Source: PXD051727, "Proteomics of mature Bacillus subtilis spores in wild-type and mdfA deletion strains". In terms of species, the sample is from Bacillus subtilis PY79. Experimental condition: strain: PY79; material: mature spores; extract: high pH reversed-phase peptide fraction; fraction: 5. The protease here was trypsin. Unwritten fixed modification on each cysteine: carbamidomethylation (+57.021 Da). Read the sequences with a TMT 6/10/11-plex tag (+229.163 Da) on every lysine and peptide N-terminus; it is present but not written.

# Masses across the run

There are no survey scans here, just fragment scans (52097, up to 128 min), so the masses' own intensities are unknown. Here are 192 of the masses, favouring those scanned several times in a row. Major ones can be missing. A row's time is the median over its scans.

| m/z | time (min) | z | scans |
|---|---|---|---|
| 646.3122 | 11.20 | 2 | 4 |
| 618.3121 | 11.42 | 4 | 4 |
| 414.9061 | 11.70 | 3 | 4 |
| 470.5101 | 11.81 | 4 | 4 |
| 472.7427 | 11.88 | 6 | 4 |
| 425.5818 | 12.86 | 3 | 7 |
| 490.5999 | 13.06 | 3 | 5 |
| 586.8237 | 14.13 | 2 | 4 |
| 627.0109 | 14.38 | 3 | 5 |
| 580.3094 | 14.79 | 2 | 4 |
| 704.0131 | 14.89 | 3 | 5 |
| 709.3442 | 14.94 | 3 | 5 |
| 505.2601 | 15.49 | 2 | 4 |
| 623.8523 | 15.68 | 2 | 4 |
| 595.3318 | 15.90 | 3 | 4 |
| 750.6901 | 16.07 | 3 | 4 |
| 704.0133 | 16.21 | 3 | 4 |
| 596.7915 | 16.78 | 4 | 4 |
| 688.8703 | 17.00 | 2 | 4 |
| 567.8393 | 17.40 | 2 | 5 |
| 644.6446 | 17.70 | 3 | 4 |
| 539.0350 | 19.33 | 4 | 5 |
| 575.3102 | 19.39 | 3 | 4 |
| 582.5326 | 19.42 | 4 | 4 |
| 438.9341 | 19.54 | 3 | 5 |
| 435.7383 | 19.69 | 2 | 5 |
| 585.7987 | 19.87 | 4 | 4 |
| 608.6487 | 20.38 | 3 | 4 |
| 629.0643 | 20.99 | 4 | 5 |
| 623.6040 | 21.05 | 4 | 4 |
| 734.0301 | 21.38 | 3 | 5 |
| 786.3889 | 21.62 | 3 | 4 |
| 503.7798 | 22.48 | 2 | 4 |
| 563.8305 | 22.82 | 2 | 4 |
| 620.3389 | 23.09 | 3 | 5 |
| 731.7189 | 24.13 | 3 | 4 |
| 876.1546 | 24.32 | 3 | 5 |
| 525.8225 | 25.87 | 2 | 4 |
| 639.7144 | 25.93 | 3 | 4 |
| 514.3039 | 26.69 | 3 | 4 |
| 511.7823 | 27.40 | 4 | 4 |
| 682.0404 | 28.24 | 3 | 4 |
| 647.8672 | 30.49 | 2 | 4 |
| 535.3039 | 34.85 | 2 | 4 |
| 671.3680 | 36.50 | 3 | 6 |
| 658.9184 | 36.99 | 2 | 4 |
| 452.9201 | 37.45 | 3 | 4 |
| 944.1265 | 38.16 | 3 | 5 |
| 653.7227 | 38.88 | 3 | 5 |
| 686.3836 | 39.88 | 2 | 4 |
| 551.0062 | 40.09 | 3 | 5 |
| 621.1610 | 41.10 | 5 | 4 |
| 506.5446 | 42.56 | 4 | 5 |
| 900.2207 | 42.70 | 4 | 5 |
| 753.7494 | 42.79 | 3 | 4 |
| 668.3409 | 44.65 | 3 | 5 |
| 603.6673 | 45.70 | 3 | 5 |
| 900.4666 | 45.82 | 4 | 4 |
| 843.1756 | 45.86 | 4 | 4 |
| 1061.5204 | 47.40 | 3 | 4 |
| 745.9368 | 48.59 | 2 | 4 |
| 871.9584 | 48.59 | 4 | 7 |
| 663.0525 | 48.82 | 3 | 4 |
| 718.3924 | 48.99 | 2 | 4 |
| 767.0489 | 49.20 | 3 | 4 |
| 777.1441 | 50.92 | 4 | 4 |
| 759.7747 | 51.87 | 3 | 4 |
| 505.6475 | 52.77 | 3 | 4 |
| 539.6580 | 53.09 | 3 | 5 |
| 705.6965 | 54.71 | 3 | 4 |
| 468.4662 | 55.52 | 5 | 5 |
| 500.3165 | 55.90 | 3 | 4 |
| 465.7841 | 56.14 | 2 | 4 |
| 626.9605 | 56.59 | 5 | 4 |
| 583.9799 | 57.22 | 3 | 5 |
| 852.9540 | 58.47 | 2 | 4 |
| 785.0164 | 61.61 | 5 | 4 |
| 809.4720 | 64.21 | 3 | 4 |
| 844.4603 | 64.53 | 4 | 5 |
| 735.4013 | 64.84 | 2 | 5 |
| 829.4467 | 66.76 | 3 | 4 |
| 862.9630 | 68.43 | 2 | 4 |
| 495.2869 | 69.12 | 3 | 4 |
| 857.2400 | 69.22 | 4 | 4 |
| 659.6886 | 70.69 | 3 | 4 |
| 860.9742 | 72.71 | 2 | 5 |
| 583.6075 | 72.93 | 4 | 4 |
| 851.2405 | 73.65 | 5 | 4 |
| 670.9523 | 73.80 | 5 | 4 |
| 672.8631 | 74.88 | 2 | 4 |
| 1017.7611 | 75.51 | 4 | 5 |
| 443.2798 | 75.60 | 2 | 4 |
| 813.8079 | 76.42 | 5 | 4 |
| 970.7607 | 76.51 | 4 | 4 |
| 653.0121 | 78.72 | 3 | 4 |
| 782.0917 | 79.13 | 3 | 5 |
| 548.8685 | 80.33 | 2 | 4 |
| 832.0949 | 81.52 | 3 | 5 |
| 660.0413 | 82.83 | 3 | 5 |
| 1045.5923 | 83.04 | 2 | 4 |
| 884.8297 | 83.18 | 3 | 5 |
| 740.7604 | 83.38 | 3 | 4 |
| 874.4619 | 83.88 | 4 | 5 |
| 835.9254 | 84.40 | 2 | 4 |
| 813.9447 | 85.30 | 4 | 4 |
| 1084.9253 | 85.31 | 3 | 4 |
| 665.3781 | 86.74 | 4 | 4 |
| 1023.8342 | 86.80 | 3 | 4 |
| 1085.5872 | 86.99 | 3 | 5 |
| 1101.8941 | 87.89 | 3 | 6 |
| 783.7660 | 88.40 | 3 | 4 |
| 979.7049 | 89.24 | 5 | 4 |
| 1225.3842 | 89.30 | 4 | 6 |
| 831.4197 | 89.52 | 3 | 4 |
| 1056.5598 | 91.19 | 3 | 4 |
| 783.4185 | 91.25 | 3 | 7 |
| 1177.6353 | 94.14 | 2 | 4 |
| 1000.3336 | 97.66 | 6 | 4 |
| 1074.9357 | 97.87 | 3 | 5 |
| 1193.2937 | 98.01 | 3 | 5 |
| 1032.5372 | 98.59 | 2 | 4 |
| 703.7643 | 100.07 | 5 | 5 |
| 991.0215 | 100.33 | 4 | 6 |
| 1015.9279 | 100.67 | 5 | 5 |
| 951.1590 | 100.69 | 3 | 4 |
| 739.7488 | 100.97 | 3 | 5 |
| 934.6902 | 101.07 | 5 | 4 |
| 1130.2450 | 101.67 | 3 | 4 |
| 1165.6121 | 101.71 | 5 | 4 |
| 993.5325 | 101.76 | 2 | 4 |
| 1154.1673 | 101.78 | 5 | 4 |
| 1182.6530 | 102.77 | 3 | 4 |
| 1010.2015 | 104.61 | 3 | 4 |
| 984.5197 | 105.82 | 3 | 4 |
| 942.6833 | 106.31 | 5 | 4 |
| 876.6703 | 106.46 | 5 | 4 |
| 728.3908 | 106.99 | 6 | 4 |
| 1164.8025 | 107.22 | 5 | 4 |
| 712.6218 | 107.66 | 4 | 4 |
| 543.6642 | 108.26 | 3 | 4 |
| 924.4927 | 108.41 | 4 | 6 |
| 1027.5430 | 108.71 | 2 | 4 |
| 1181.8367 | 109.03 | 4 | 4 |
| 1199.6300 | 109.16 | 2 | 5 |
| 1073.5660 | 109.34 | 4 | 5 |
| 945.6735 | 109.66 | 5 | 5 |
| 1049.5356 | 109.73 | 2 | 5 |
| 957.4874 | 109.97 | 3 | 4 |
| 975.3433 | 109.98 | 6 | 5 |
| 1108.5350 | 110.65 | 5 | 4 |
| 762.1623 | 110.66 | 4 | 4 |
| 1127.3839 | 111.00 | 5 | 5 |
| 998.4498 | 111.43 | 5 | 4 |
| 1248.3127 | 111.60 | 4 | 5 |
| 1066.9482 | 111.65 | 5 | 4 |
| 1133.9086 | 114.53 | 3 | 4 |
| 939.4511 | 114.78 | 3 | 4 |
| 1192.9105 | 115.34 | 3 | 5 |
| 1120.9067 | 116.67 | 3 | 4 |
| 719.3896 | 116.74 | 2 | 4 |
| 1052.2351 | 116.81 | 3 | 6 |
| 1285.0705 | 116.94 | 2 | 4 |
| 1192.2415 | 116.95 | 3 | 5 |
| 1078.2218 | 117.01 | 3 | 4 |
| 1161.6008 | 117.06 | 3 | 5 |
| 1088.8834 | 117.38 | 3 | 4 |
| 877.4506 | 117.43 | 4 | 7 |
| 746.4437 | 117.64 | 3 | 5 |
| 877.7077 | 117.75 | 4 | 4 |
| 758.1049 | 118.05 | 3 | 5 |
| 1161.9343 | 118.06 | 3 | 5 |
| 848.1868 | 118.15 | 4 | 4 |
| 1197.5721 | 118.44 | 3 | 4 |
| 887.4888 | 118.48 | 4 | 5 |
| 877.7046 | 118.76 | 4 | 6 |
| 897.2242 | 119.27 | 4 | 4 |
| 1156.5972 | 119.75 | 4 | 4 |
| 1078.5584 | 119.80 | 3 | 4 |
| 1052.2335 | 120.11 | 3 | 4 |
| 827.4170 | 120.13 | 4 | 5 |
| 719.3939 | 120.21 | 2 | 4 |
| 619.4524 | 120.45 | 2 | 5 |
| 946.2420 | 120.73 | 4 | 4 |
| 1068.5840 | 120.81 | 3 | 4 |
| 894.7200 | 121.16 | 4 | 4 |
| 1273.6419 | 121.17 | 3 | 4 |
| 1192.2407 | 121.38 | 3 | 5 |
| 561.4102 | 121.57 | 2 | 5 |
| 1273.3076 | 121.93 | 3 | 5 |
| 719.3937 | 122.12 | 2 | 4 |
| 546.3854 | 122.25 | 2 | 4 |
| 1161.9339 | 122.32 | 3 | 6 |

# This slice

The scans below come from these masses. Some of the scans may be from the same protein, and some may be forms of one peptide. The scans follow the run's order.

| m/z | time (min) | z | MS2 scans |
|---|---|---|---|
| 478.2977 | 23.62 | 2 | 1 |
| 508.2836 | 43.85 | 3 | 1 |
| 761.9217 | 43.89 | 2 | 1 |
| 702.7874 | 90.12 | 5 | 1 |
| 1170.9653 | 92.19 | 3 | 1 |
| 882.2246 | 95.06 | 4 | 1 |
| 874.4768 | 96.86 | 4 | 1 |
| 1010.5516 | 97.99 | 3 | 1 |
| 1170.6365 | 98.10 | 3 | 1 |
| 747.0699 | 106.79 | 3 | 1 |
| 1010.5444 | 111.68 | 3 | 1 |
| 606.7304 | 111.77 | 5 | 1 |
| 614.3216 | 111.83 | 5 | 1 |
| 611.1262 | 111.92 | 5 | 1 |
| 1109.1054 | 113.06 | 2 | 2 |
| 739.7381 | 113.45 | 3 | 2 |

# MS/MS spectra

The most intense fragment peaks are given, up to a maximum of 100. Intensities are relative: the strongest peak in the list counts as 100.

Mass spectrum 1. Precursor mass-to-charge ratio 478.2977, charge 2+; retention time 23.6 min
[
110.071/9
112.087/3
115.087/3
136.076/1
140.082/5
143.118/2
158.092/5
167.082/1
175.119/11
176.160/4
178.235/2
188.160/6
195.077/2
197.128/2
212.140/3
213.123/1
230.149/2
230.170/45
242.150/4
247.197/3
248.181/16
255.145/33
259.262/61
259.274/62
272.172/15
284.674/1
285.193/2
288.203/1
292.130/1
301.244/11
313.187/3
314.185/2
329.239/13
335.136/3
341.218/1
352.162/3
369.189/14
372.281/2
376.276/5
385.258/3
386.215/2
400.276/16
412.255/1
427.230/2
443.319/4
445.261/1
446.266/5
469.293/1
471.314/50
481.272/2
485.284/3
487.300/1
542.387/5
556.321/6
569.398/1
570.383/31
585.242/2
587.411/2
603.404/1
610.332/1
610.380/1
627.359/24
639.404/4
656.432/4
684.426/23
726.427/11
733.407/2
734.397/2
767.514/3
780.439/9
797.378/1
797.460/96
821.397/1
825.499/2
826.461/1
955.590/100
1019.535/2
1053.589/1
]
Candidate peptides: {"VAAVNPR": "very high"}
Peak labels: [(112.087, "imm R-NH3"), (158.092, "y1-NH3"), (175.119, "y1"), (230.170, "whole tag"), (242.150, "AAV internal"), (255.145, "y2-NH3"), (272.172, "y2"), (301.244, "a1"), (314.185, "y6²⁺"), (329.239, "b1"), (369.189, "y3-NH3"), (372.281, "a2"), (386.215, "y3"), (400.276, "b2"), (443.319, "a3"), (469.293, "parent-H2O²⁺"), (471.314, "b3"), (485.284, "y4"), (542.387, "a4"), (556.321, "y5"), (570.383, "b4"), (610.332, "y6-NH3"), (627.359, "y6"), (656.432, "a5"), (684.426, "b5"), (955.590, "parent")]

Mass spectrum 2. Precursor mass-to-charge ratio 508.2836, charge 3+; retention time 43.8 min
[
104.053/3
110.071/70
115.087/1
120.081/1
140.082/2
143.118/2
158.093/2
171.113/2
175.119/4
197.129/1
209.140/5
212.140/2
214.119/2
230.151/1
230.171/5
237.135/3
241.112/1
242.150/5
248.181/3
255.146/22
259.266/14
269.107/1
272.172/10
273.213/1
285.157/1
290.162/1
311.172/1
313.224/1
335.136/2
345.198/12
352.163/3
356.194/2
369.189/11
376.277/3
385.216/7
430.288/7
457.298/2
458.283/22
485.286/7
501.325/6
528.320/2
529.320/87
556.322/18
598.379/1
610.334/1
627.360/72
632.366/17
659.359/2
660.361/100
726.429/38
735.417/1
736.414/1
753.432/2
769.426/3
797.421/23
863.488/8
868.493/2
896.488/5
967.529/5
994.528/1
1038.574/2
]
Relative to scan 1, this peptide measures about 567.25 Da heavier. Recurring here: scan 1's y1, y2, y4, y5 and y6. Moved by the same mass: scan 1's b1 to 896.488 (b6 here), b2 to 967.529 (b7 here), b3 to 1038.574 (b8 here).
Candidate peptides: {"DIAMHVAAVNPR": "very high"}
Peak labels: [(104.053, "imm M"), (110.071, "imm H"), (143.118, "VA-CO internal"), (158.093, "y1-NH3"), (171.113, "VA internal"), (175.119, "y1"), (209.140, "HV-CO internal"), (214.119, "VN internal"), (230.171, "whole tag"), (237.135, "HV internal"), (241.112, "MH-CO internal"), (242.150, "VAA internal"), (255.146, "y2-NH3"), (269.107, "MH internal"), (272.172, "y2"), (285.157, "AVN internal"), (311.172, "VNP internal"), (345.198, "b1"), (356.194, "AAVN internal"), (369.189, "y3-NH3"), (430.288, "a2"), (458.283, "b2"), (485.286, "y4"), (501.325, "a3"), (529.320, "b3"), (556.322, "y5"), (610.334, "y6-NH3"), (627.360, "y6"), (632.366, "a4"), (660.361, "b4"), (726.429, "y7"), (769.426, "a5"), (797.421, "b5"), (863.488, "y8"), (868.493, "a6"), (896.488, "b6"), (967.529, "b7"), (994.528, "y9"), (1038.574, "b8")]

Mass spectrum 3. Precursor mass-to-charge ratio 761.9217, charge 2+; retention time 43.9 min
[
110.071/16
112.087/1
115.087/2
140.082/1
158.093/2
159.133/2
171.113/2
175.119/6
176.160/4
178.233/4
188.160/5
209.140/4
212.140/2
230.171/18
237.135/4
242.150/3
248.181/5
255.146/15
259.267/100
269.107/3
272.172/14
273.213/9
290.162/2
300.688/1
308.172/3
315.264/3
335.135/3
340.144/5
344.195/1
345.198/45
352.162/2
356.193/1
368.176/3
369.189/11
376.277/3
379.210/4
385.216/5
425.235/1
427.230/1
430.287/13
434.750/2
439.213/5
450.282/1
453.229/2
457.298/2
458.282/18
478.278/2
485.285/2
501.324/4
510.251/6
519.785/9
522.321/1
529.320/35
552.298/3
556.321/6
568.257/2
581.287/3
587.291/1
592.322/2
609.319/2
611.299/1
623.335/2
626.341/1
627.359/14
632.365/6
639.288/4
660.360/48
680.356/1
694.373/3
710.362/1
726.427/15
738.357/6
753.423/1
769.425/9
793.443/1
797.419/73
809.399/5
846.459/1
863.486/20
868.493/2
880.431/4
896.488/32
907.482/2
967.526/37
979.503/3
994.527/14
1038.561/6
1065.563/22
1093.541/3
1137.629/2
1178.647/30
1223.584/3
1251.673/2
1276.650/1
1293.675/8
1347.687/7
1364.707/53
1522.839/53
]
Same neutral mass as scan 2, at another charge and at about the same time. Shared peaks include scan 2's y1, y2, y4, y5, y6, y7, y8 and y9.
Candidate peptides: {"DIAMHVAAVNPR": "very high"}
Peak labels: [(110.071, "imm H"), (112.087, "imm R-NH3"), (158.093, "y1-NH3"), (171.113, "VA internal"), (175.119, "y1"), (209.140, "HV-CO internal"), (230.171, "whole tag"), (237.135, "HV internal"), (242.150, "VAA internal"), (255.146, "y2-NH3"), (269.107, "MH internal"), (272.172, "y2"), (308.172, "HVA internal"), (340.144, "AMH internal"), (345.198, "b1"), (356.193, "AAVN internal"), (368.176, "MHV internal"), (369.189, "y3-NH3"), (379.210, "HVAA internal"), (430.287, "a2"), (439.213, "AMHV internal"), (453.229, "IAMH internal"), (458.282, "b2"), (485.285, "y4"), (501.324, "a3"), (519.785, "b8²⁺"), (529.320, "b3"), (556.321, "y5"), (626.341, "b10²⁺"), (627.359, "y6"), (632.365, "a4"), (660.360, "b4"), (726.427, "y7"), (769.425, "a5"), (797.419, "b5"), (846.459, "y8-NH3"), (863.486, "y8"), (868.493, "a6"), (896.488, "b6"), (967.526, "b7"), (994.527, "y9"), (1038.561, "b8"), (1065.563, "y10"), (1137.629, "b9"), (1178.647, "y11"), (1251.673, "b10"), (1522.839, "parent")]

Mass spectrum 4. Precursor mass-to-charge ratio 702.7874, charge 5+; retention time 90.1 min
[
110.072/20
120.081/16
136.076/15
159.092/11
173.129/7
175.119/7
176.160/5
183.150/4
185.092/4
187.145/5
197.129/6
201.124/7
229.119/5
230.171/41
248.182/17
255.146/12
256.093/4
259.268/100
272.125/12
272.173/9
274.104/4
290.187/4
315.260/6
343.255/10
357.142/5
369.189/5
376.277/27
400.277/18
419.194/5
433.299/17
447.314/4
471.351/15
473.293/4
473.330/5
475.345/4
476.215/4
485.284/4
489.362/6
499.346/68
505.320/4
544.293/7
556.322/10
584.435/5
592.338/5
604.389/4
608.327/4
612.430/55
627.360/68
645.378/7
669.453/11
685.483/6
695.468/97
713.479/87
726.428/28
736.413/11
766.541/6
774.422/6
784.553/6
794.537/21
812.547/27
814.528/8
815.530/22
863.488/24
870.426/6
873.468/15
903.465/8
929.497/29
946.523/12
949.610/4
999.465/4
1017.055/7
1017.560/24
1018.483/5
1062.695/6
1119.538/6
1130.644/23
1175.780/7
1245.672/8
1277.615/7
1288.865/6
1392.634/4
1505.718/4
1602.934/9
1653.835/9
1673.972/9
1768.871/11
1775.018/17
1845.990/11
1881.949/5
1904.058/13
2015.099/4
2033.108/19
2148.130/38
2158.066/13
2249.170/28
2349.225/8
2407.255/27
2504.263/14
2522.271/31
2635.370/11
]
Against scan 2, this peptide measures about 1987.07 Da heavier. Shared peaks include that scan's y1, y2, y4, y5, y6, y7 and y8.
Candidate peptides: {"IGVLTVLNGTTDEETAKDIAM[Oxidation]HVAAVNPR": "high"}
Peak labels: [(110.072, "imm H"), (175.119, "y1"), (230.171, "whole tag"), (255.146, "y2-NH3"), (272.173, "y2"), (315.260, "a1"), (343.255, "b1"), (369.189, "y3-NH3"), (400.277, "b2"), (471.351, "a3"), (485.284, "y4"), (499.346, "b3"), (556.322, "y5"), (584.435, "a4"), (612.430, "b4"), (627.360, "y6"), (645.378, "TAKD internal"), (685.483, "a5"), (695.468, "b5-H2O"), (713.479, "b5"), (726.428, "y7"), (784.553, "a6"), (794.537, "b6-H2O"), (812.547, "b6"), (863.488, "y8"), (946.523, "y9-CH4SO"), (1017.560, "y10-CH4SO"), (1130.644, "y11-CH4SO"), (1245.672, "y12-CH4SO"), (1602.934, "y13-CH4SO"), (1673.972, "y14-CH4SO"), (1775.018, "y15-CH4SO"), (1904.058, "y16-CH4SO"), (2033.108, "y17-CH4SO"), (2148.130, "y18-CH4SO"), (2249.170, "y19-CH4SO"), (2407.255, "y21-CH4SO")]

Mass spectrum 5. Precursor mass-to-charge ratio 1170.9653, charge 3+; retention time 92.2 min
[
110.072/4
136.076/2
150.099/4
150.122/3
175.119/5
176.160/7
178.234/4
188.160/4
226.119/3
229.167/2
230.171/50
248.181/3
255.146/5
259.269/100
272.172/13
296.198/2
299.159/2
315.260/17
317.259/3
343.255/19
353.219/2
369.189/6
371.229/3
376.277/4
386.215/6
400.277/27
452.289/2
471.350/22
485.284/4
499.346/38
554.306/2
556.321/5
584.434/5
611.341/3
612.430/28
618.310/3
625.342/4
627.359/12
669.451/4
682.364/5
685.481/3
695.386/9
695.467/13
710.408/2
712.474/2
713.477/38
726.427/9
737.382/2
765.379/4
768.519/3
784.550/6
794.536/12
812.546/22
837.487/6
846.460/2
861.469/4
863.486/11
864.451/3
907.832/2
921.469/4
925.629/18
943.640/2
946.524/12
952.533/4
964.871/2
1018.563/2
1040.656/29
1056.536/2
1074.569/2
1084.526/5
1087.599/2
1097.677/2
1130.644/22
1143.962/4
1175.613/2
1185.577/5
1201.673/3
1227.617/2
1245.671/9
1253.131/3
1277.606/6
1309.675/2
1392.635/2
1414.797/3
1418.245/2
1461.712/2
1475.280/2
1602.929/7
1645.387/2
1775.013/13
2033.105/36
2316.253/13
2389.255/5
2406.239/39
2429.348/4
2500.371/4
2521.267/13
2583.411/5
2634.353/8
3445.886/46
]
Relative to scan 4, this peptide measures about 0.97 Da heavier. The peaks in common include scan 4's b6, y1, y2, y4, y5, y6, y7 and y8.
Candidate peptides: {"IGVLTVLN[Deamidated]GTTDEETAKDIAM[Oxidation]HVAAVNPR": "very high"}
Peak labels: [(110.072, "imm H"), (175.119, "y1"), (230.171, "whole tag"), (255.146, "y2-NH3"), (272.172, "y2"), (315.260, "a1"), (343.255, "b1"), (369.189, "y3-NH3"), (371.229, "GVLT internal"), (386.215, "y3"), (400.277, "b2"), (471.350, "a3"), (485.284, "y4"), (499.346, "b3"), (556.321, "y5"), (584.434, "a4"), (612.430, "b4"), (627.359, "y6"), (685.481, "a5"), (695.467, "b5-H2O"), (713.477, "b5"), (726.427, "y7"), (784.550, "a6"), (794.536, "b6-H2O"), (812.546, "b6"), (846.460, "y8-NH3"), (863.486, "y8"), (925.629, "b7"), (946.524, "y9-CH4SO"), (1040.656, "b8"), (1097.677, "b9"), (1130.644, "y11-CH4SO"), (1227.617, "y21-NH3²⁺"), (1245.671, "y12-CH4SO"), (1309.675, "y12"), (1414.797, "b12"), (1602.929, "y13-CH4SO"), (1775.013, "y15-CH4SO"), (2033.105, "y17-CH4SO")]

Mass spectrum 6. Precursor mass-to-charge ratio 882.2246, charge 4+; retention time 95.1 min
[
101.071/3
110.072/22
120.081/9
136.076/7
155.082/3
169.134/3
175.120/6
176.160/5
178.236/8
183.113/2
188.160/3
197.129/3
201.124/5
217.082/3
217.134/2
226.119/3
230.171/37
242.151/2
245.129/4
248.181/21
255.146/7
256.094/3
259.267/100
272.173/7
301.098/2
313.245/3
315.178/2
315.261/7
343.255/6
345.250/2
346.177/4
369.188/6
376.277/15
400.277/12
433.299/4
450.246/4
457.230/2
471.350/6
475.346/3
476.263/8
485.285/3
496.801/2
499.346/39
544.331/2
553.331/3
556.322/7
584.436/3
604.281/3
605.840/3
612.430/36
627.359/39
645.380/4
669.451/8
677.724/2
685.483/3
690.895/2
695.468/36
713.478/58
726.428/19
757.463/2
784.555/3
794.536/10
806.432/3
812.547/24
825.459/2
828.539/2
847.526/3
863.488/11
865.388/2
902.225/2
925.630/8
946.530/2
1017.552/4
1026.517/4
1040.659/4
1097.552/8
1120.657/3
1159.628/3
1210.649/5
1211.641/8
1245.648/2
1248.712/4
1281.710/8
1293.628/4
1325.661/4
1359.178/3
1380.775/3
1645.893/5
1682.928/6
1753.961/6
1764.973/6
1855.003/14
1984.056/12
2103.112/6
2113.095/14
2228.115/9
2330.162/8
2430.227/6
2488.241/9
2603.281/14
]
Against scan 4, this peptide measures about 15.97 Da heavier. Shared peaks include that scan's b6, y1, y2, y4, y5, y6, y7 and y8.
Candidate peptides: {"IGVLTVLNGTTDEETAKDIAM[Dioxidation]HVAAVNPR": "high"}
Peak labels: [(110.072, "imm H"), (175.120, "y1"), (183.113, "TV-H2O internal"), (201.124, "TV internal"), (217.082, "TD internal"), (230.171, "whole tag"), (242.151, "VAA internal"), (255.146, "y2-NH3"), (272.173, "y2"), (301.098, "M[Dioxidation]H internal"), (315.261, "a1"), (343.255, "b1"), (369.188, "y3-NH3"), (400.277, "b2"), (471.350, "a3"), (485.285, "y4"), (499.346, "b3"), (544.331, "AKD internal"), (556.322, "y5"), (584.436, "a4"), (612.430, "b4"), (627.359, "y6"), (645.380, "TAKD internal"), (685.483, "a5"), (695.468, "b5-H2O"), (713.478, "b5"), (726.428, "y7"), (784.555, "a6"), (794.536, "b6-H2O"), (812.547, "b6"), (863.488, "y8"), (925.630, "b7"), (1026.517, "y9"), (1097.552, "y10"), (1210.649, "y11"), (1325.661, "y12"), (1682.928, "y13"), (1753.961, "y14"), (1855.003, "y15"), (1984.056, "y16"), (2113.095, "y17"), (2228.115, "y18"), (2430.227, "y20")]

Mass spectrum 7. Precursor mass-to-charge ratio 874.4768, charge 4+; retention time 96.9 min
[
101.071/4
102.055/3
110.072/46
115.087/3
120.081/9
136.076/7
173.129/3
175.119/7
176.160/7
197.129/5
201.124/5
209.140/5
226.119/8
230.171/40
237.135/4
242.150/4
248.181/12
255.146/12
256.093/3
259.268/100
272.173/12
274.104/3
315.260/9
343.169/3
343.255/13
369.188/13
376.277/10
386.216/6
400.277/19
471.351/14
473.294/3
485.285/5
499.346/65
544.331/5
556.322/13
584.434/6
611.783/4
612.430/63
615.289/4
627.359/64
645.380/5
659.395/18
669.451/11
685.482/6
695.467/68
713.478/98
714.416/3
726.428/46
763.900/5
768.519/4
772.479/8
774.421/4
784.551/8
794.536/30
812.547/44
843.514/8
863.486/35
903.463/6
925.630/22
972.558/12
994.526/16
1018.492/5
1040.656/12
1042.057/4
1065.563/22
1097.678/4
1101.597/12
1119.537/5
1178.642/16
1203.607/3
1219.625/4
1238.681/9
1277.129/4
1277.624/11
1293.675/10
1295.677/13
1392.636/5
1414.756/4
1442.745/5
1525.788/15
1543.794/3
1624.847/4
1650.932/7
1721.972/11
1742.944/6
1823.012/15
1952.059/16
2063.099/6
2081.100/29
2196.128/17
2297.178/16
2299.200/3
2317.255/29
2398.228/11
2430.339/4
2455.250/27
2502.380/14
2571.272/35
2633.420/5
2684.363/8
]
Against scan 5, the neutral mass is about 16.00 Da lighter. The peaks in common include that scan's y1, y2, y3, y4, y5, y6, y7 and y8. Shifted by that mass: that scan's y12 to 1293.675.
Candidate peptides: {"IGVLTVLN[Deamidated]GTTDEETAKDIAMHVAAVNPR": "very high"}
Peak labels: [(102.055, "imm E"), (110.072, "imm H"), (173.129, "TV-CO internal"), (175.119, "y1"), (201.124, "TV internal"), (209.140, "HV-CO internal"), (230.171, "whole tag"), (237.135, "HV internal"), (242.150, "VAA internal"), (255.146, "y2-NH3"), (256.093, "N[Deamidated]GT-H2O internal"), (272.173, "y2"), (274.104, "N[Deamidated]GT internal"), (315.260, "a1"), (343.255, "b1"), (369.188, "y3-NH3"), (386.216, "y3"), (400.277, "b2"), (471.351, "a3"), (473.294, "KD internal"), (485.285, "y4"), (499.346, "b3"), (544.331, "AKD internal"), (556.322, "y5"), (584.434, "a4"), (612.430, "b4"), (627.359, "y6"), (645.380, "TAKD internal"), (659.395, "ETAK internal"), (685.482, "a5"), (695.467, "b5-H2O"), (713.478, "b5"), (726.428, "y7"), (784.551, "a6"), (794.536, "b6-H2O"), (812.547, "b6"), (863.486, "y8"), (925.630, "b7"), (994.526, "y9"), (1040.656, "b8"), (1065.563, "y10"), (1097.678, "b9"), (1178.642, "y11"), (1219.625, "y21-NH3²⁺"), (1277.129, "y22-NH3²⁺"), (1293.675, "y12"), (1650.932, "y13"), (1721.972, "y14"), (1823.012, "y15"), (1952.059, "y16"), (2063.099, "y17-H2O"), (2081.100, "y17"), (2196.128, "y18"), (2297.178, "y19"), (2317.255, "b18"), (2398.228, "y20"), (2430.339, "b19"), (2455.250, "y21")]

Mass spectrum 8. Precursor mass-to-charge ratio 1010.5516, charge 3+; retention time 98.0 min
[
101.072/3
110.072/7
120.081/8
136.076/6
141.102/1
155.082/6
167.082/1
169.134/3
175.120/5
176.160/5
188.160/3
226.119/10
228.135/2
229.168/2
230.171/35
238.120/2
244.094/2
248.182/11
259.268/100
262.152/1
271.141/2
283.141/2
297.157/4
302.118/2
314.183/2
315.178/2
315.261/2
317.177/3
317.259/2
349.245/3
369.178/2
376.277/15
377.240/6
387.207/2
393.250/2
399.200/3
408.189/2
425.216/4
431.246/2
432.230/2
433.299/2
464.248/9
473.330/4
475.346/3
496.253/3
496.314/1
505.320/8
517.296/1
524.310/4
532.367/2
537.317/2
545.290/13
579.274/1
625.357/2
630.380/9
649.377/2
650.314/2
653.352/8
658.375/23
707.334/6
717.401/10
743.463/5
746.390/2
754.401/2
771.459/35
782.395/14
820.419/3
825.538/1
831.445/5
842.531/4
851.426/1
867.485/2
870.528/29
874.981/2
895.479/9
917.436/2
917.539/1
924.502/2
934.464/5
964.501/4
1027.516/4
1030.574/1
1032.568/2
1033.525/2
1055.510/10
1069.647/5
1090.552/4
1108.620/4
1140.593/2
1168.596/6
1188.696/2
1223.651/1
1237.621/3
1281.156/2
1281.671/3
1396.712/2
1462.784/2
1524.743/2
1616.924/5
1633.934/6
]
Candidate peptides: {"FFEEICLLDQAFVKNPDEK": "very high"}
Peak labels: [(101.072, "imm Q"), (120.081, "imm F"), (230.171, "whole tag"), (349.245, "a1"), (376.277, "y1"), (377.240, "b1"), (387.207, "ICL internal"), (496.314, "a2"), (505.320, "y2"), (524.310, "b2"), (625.357, "a3"), (653.352, "b3"), (717.401, "y4"), (754.401, "a4"), (782.395, "b4"), (831.445, "y5"), (867.485, "a5"), (874.981, "y11²⁺"), (895.479, "b5"), (1027.516, "a6"), (1055.510, "b6"), (1140.593, "a7"), (1168.596, "b7"), (1188.696, "y6"), (1281.671, "b8"), (1396.712, "b9"), (1616.924, "y10-NH3"), (1633.934, "y10")]

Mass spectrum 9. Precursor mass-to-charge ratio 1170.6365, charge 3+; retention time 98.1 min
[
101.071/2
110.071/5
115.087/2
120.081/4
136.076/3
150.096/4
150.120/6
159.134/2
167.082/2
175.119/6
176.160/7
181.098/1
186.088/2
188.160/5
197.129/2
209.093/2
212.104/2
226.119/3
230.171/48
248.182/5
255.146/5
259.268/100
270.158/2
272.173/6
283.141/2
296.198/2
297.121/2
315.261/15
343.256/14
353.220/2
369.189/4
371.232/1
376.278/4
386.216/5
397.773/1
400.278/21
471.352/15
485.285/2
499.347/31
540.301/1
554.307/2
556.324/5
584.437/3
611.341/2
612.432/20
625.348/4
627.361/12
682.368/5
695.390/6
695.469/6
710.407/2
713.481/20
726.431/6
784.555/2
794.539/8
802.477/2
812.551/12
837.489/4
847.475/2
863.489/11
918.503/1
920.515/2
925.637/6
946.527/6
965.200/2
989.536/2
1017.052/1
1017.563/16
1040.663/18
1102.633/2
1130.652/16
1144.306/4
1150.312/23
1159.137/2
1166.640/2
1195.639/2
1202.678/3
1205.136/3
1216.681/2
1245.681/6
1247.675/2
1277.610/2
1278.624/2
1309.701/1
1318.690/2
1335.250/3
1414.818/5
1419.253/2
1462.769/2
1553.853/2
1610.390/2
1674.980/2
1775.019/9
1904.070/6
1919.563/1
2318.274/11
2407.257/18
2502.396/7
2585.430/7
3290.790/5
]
Same neutral mass as scan 4, in a different charge state, but 8 min later. The peaks in common include that scan's b6, y1, y2, y4, y5, y6, y7 and y8.
Candidate peptides: {"IGVLTVLNGTTDEETAKDIAM[Oxidation]HVAAVNPR": "very high"}
Peak labels: [(110.071, "imm H"), (175.119, "y1"), (230.171, "whole tag"), (255.146, "y2-NH3"), (272.173, "y2"), (315.261, "a1"), (343.256, "b1"), (369.189, "y3-NH3"), (371.232, "GVLT internal"), (386.216, "y3"), (400.278, "b2"), (471.352, "a3"), (485.285, "y4"), (499.347, "b3"), (556.324, "y5"), (584.437, "a4"), (612.432, "b4"), (627.361, "y6"), (695.469, "b5-H2O"), (713.481, "b5"), (726.431, "y7"), (784.555, "a6"), (794.539, "b6-H2O"), (812.551, "b6"), (863.489, "y8"), (925.637, "b7"), (946.527, "y9-CH4SO"), (1017.563, "y10-CH4SO"), (1130.652, "y11-CH4SO"), (1245.681, "y12-CH4SO"), (1553.853, "b26-H2O²⁺"), (1775.019, "y15-CH4SO"), (1904.070, "y16-CH4SO"), (2407.257, "y21-CH4SO")]

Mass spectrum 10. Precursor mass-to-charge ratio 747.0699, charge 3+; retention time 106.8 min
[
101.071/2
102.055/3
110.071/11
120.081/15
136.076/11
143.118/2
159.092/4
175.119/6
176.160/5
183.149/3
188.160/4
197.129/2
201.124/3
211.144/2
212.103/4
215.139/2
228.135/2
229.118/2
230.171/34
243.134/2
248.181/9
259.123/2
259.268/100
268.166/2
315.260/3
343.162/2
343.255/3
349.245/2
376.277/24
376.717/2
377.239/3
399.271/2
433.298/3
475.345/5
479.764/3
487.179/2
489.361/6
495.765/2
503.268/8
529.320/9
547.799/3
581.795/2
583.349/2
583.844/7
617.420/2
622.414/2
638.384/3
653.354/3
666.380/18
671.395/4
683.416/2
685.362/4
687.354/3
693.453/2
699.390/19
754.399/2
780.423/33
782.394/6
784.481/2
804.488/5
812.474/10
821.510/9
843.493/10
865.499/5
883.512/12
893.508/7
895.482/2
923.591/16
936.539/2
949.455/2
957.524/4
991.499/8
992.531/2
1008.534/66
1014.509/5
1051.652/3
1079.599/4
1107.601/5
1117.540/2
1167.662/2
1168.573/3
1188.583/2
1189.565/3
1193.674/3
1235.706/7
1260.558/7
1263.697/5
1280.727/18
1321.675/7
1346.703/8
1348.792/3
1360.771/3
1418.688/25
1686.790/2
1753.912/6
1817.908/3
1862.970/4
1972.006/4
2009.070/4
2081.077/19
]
Against scan 8, the neutral mass is about 790.45 Da lighter. The peaks in common include that scan's b1, b3, b4, b5 and y1. Shifted by that mass, divided by the ion's charge: scan 8's y11²⁺ to 479.764 (y6²⁺ here).
Candidate peptides: {"FFEEICLLDQAFVK with a sodium ion in place of a proton (+21.982 Da) (unlocalised)": "high"}
Peak labels: [(101.071, "imm Q"), (102.055, "imm E"), (120.081, "imm F"), (230.171, "whole tag"), (349.245, "a1"), (376.277, "y1"), (377.239, "b1"), (475.345, "y2"), (479.764, "y6²⁺"), (583.844, "y8-H2O²⁺"), (622.414, "y3"), (653.354, "b3"), (693.453, "y4"), (754.399, "a4"), (782.394, "b4"), (804.488, "y5-NH3"), (821.510, "y5"), (895.482, "b5"), (1167.662, "y8-NH3"), (1418.688, "b9"), (1862.970, "y13")]

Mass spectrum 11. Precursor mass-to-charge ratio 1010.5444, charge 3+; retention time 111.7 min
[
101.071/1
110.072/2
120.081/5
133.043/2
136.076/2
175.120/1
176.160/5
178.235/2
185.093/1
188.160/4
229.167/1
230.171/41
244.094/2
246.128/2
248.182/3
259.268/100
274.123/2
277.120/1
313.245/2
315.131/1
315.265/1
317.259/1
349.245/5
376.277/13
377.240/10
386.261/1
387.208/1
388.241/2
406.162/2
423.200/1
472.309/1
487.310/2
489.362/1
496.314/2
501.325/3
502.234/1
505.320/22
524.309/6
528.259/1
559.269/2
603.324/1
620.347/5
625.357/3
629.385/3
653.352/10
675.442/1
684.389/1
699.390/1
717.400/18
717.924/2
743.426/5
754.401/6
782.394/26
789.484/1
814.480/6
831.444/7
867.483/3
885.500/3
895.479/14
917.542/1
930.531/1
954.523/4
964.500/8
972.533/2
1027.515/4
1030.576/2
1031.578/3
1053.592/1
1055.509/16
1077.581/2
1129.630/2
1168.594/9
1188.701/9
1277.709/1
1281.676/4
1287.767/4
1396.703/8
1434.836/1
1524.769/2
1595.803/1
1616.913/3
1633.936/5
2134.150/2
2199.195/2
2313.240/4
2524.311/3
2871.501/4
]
Same precursor as scan 8, but 14 min later. Recurring here: scan 8's b8, b9, y1, y2, y4, y5, y6 and y10.
Candidate peptides: {"FFEEICLLDQAFVKNPDEK": "very high"}
Peak labels: [(101.071, "imm Q"), (120.081, "imm F"), (133.043, "imm C(cam)"), (230.171, "whole tag"), (244.094, "DQ internal"), (246.128, "IC-CO internal"), (274.123, "IC internal"), (277.120, "FE internal"), (315.131, "DQA internal"), (349.245, "a1"), (376.277, "y1"), (377.240, "b1"), (387.208, "ICL internal"), (406.162, "FEE internal"), (472.309, "KN internal"), (487.310, "y2-H2O"), (496.314, "a2"), (502.234, "CLLD internal"), (505.320, "y2"), (524.309, "b2"), (603.324, "y3-NH3"), (620.347, "y3"), (625.357, "a3"), (653.352, "b3"), (675.442, "AFVK internal"), (684.389, "KNPD internal"), (699.390, "y4-H2O"), (717.400, "y4"), (717.924, "y8²⁺"), (754.401, "a4"), (782.394, "b4"), (831.444, "y5"), (867.483, "a5"), (895.479, "b5"), (1027.515, "a6"), (1055.509, "b6"), (1168.594, "b7"), (1188.701, "y6"), (1281.676, "b8"), (1287.767, "y7"), (1396.703, "b9"), (1434.836, "y8"), (1524.769, "b10"), (1595.803, "b11"), (1616.913, "y10-NH3"), (1633.936, "y10"), (2199.195, "b14"), (2313.240, "b15")]

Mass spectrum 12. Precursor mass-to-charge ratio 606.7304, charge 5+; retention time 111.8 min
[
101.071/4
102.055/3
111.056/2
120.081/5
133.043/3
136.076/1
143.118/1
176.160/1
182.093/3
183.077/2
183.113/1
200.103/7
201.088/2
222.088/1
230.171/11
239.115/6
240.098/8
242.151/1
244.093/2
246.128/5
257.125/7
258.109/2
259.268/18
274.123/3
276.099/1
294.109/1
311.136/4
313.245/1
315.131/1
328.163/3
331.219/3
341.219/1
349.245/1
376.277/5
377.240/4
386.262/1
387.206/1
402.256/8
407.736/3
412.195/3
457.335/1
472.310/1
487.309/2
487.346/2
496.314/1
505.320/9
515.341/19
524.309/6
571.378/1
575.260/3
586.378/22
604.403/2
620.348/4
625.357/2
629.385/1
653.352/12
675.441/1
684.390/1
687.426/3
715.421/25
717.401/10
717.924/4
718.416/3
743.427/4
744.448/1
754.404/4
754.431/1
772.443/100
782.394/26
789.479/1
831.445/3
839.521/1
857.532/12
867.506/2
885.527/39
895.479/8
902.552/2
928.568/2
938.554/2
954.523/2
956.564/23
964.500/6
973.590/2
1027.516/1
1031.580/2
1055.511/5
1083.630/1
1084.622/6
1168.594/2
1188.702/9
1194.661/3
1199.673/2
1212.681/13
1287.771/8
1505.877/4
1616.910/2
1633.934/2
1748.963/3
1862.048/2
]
Same neutral mass as scan 11, in a different charge state and at about the same time. Recurring here: that scan's y2, y3, y4, y5, y6, y7, y8²⁺ and y10.
Candidate peptides: {"FFEEICLLDQAFVKNPDEK": "very high"}
Peak labels: [(101.071, "imm Q"), (102.055, "imm E"), (120.081, "imm F"), (133.043, "imm C(cam)"), (230.171, "whole tag"), (315.131, "DQA internal"), (349.245, "a1"), (376.277, "y1"), (377.240, "b1"), (387.206, "ICL internal"), (487.309, "y2-H2O"), (496.314, "a2"), (505.320, "y2"), (524.309, "b2"), (571.378, "VKN internal"), (604.403, "FVK internal"), (620.348, "y3"), (625.357, "a3"), (653.352, "b3"), (675.441, "AFVK internal"), (684.390, "KNPD internal"), (717.401, "y4"), (717.924, "y8²⁺"), (754.404, "a4"), (782.394, "b4"), (831.445, "y5"), (895.479, "b5"), (1027.516, "a6"), (1055.511, "b6"), (1168.594, "b7"), (1188.702, "y6"), (1287.771, "y7"), (1505.877, "y9"), (1616.910, "y10-NH3"), (1633.934, "y10"), (1748.963, "y11"), (1862.048, "y12")]

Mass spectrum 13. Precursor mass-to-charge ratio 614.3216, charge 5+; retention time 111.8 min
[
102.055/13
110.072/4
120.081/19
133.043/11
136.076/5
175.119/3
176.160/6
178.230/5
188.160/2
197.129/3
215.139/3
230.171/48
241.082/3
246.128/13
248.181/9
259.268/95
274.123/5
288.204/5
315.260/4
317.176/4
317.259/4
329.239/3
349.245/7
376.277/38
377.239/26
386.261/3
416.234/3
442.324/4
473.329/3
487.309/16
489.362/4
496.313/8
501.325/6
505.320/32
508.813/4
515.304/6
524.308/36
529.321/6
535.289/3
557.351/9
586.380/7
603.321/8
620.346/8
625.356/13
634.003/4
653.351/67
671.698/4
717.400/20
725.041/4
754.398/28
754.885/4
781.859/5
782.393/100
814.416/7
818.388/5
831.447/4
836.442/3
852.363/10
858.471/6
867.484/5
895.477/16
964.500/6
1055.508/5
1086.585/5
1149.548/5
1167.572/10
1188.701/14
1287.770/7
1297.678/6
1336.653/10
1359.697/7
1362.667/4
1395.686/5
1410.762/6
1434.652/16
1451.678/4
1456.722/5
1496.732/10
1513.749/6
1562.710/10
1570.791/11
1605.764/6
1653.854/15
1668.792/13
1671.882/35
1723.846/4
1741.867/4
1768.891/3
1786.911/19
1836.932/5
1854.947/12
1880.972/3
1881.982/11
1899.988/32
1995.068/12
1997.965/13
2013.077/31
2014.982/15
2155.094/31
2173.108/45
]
Compared with scan 8, this peptide measures about 37.94 Da heavier. Recurring here: scan 8's b4, b5, b6, y1, y2, y4, y5 and y6. Shifted by that mass: scan 8's b9 to 1434.652.
Candidate peptides: {"FFEEICLLDQAFVKNPDEK plus a potassium ion in place of a proton (+37.956 Da), site not determined": "high"}
Peak labels: [(102.055, "imm E"), (120.081, "imm F"), (133.043, "imm C(cam)"), (230.171, "whole tag"), (246.128, "IC-CO internal"), (274.123, "IC internal"), (349.245, "a1"), (376.277, "y1"), (377.239, "b1"), (487.309, "y2-H2O"), (496.313, "a2"), (505.320, "y2"), (524.308, "b2"), (603.321, "y3-NH3"), (620.346, "y3"), (625.356, "a3"), (634.003, "y12³⁺"), (653.351, "b3"), (671.698, "y13³⁺"), (717.400, "y4"), (725.041, "y14³⁺"), (754.398, "a4"), (782.393, "b4"), (814.416, "y5-NH3"), (831.447, "y5"), (867.484, "a5"), (895.477, "b5"), (1055.508, "b6"), (1188.701, "y6"), (1287.770, "y7"), (1434.652, "b9"), (1562.710, "b10"), (1768.891, "y11-H2O"), (1786.911, "y11"), (1881.982, "y12-H2O"), (1899.988, "y12"), (1995.068, "y13-H2O"), (2013.077, "y13"), (2155.094, "y14-H2O"), (2173.108, "y14")]

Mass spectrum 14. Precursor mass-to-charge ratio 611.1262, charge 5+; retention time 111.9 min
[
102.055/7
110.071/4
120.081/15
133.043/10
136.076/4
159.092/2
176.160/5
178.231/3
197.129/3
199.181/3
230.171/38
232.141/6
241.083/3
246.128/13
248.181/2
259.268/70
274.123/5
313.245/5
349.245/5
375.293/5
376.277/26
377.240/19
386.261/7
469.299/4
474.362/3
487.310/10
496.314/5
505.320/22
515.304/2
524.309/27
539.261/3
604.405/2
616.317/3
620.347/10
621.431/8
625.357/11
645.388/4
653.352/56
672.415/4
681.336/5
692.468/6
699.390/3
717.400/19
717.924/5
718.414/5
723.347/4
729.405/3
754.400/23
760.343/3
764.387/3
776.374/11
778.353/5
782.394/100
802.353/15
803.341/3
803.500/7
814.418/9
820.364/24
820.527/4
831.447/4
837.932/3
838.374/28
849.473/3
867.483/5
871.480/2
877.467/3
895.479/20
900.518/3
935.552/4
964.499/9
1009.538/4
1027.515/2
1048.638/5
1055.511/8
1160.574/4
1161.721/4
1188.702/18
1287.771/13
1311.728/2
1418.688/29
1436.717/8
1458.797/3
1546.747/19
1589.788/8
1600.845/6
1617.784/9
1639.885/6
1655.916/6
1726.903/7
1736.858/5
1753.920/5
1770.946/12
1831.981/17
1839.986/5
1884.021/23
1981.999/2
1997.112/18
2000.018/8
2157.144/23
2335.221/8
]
Against scan 8, the neutral mass is about 21.96 Da heavier. The peaks in common include that scan's b4, b5, b6, y1, y2, y4, y5 and y6. Moved by the same mass: that scan's b9 to 1418.688.
Candidate peptides: {"FFEEICLLDQAFVKNPDEK plus a sodium ion in place of a proton (+21.982 Da), site not determined": "high"}
Peak labels: [(102.055, "imm E"), (120.081, "imm F"), (133.043, "imm C(cam)"), (230.171, "whole tag"), (246.128, "IC-CO internal"), (274.123, "IC internal"), (349.245, "a1"), (376.277, "y1"), (377.240, "b1"), (487.310, "y2-H2O"), (496.314, "a2"), (505.320, "y2"), (524.309, "b2"), (604.405, "FVK internal"), (620.347, "y3"), (625.357, "a3"), (653.352, "b3"), (699.390, "y4-H2O"), (717.400, "y4"), (717.924, "y8²⁺"), (754.400, "a4"), (764.387, "b4-H2O"), (782.394, "b4"), (814.418, "y5-NH3"), (831.447, "y5"), (867.483, "a5"), (877.467, "b5-H2O"), (895.479, "b5"), (1027.515, "a6"), (1055.511, "b6"), (1188.702, "y6"), (1287.771, "y7"), (1418.688, "b9"), (1546.747, "b10"), (1589.788, "a11"), (1617.784, "b11"), (1753.920, "y11-NH3"), (1770.946, "y11"), (1884.021, "y12"), (1997.112, "y13"), (2157.144, "y14"), (2335.221, "b15")]

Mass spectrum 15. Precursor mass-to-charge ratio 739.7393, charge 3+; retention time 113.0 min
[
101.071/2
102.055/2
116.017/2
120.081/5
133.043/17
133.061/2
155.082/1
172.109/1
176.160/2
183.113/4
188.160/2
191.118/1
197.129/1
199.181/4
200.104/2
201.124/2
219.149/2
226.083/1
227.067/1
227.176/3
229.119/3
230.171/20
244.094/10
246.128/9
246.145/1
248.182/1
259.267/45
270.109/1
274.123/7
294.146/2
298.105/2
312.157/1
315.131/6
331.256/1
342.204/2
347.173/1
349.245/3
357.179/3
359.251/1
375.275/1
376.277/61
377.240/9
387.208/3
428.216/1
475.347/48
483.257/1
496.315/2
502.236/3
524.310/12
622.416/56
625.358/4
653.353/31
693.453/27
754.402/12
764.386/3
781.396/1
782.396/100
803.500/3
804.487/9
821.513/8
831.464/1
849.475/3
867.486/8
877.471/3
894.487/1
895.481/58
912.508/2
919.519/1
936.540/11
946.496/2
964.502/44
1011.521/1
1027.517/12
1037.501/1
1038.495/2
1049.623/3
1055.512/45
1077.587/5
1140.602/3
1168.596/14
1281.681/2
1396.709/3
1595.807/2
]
Relative to scan 10, the neutral mass is about 21.99 Da lighter. Shared peaks include that scan's b3, b4, b5, y1, y2, y3, y4 and y5. Moved by the same mass: that scan's b9 to 1396.709.
Candidate peptides: {"FFEEICLLDQAFVK": "very high"}
Peak labels: [(101.071, "imm Q"), (102.055, "imm E"), (120.081, "imm F"), (133.043, "imm C(cam)"), (172.109, "QA-CO internal"), (199.181, "LL-CO internal"), (200.104, "QA internal"), (201.124, "LD-CO internal"), (227.176, "LL internal"), (229.119, "LD internal"), (230.171, "whole tag"), (244.094, "DQ internal"), (246.128, "IC-CO internal"), (274.123, "IC internal"), (315.131, "DQA internal"), (342.204, "LLD internal"), (347.173, "QAF internal"), (349.245, "a1"), (357.179, "LDQ internal"), (359.251, "y1-NH3"), (376.277, "y1"), (377.240, "b1"), (387.208, "ICL internal"), (428.216, "LDQA internal"), (475.347, "y2"), (496.315, "a2"), (502.236, "CLLD internal"), (524.310, "b2"), (622.416, "y3"), (625.358, "a3"), (653.353, "b3"), (693.453, "y4"), (754.402, "a4"), (764.386, "b4-H2O"), (782.396, "b4"), (804.487, "y5-NH3"), (821.513, "y5"), (867.486, "a5"), (877.471, "b5-H2O"), (895.481, "b5"), (919.519, "y6-NH3"), (936.540, "y6"), (1027.517, "a6"), (1037.501, "b6-H2O"), (1049.623, "y7"), (1055.512, "b6"), (1140.602, "a7"), (1168.596, "b7"), (1281.681, "b8"), (1396.709, "b9"), (1595.807, "b11")]

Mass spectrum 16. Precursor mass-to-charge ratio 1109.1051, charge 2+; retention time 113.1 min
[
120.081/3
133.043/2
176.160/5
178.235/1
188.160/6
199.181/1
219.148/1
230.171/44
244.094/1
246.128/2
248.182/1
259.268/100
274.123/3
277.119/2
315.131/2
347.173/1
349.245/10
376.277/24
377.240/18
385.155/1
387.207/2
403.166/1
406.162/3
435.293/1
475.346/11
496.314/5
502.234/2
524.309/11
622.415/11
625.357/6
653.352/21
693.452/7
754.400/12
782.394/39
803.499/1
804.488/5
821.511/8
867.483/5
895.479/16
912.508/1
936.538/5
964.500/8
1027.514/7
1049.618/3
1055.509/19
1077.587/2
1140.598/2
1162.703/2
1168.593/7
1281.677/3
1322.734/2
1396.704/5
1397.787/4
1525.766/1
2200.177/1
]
The same neutral mass as scan 15, at another charge and at about the same time. The peaks in common include that scan's b9, y1, y2, y3, y4, y5, y6 and y7.
Candidate peptides: {"FFEEICLLDQAFVK": "very high"}
Peak labels: [(120.081, "imm F"), (133.043, "imm C(cam)"), (230.171, "whole tag"), (244.094, "DQ internal"), (246.128, "IC-CO internal"), (274.123, "IC internal"), (277.119, "FE internal"), (315.131, "DQA internal"), (347.173, "QAF internal"), (349.245, "a1"), (376.277, "y1"), (377.240, "b1"), (385.155, "EIC-H2O internal"), (387.207, "ICL internal"), (403.166, "EIC internal"), (406.162, "FEE internal"), (475.346, "y2"), (496.314, "a2"), (502.234, "CLLD internal"), (524.309, "b2"), (622.415, "y3"), (625.357, "a3"), (653.352, "b3"), (693.452, "y4"), (754.400, "a4"), (782.394, "b4"), (804.488, "y5-NH3"), (821.511, "y5"), (867.483, "a5"), (895.479, "b5"), (936.538, "y6"), (1027.514, "a6"), (1049.618, "y7"), (1055.509, "b6"), (1140.598, "a7"), (1162.703, "y8"), (1168.593, "b7"), (1281.677, "b8"), (1322.734, "y9"), (1396.704, "b9")]

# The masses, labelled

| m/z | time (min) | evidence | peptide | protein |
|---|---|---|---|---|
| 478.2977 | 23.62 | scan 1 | VAAVNPR | tsf |
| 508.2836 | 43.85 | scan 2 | DIAMHVAAVNPR | tsf |
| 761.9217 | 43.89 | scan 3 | DIAMHVAAVNPR | tsf |
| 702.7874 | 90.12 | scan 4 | IGVLTVLNGTTDEETAKDIAM[Oxidation]HVAAVNPR | tsf |
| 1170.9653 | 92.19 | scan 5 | IGVLTVLN[Deamidated]GTTDEETAKDIAM[Oxidation]HVAAVNPR | tsf |
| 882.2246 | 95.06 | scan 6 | IGVLTVLNGTTDEETAKDIAM[Dioxidation]HVAAVNPR | tsf |
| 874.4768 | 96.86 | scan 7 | IGVLTVLN[Deamidated]GTTDEETAKDIAMHVAAVNPR | tsf |
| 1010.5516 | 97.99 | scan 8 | FFEEICLLDQAFVKNPDEK | tsf |
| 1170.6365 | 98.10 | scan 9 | IGVLTVLNGTTDEETAKDIAM[Oxidation]HVAAVNPR | tsf |
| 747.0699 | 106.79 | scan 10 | FFEEICLLDQAFVK and a sodium ion in place of a proton (+21.982 Da), position not fixed by the fragments | tsf |
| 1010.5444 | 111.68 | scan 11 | FFEEICLLDQAFVKNPDEK | tsf |
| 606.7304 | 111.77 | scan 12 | FFEEICLLDQAFVKNPDEK | tsf |
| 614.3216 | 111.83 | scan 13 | FFEEICLLDQAFVKNPDEK + a potassium ion in place of a proton (+37.956 Da) (site open) | tsf |
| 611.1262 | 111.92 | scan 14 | FFEEICLLDQAFVKNPDEK plus a sodium ion in place of a proton (+21.982 Da), site not determined | tsf |
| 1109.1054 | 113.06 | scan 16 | FFEEICLLDQAFVK | tsf |
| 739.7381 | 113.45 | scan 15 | FFEEICLLDQAFVK | tsf |

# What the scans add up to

- Scans 1, 2, 3, 4, 5, 6, 7, 8, 9, 10, 11, 12, 13, 14, 15 and 16: 5 peptides of Elongation factor Ts (tsf, P80700). These scans cover residues 162-190 and 234-252 of its 293 residues.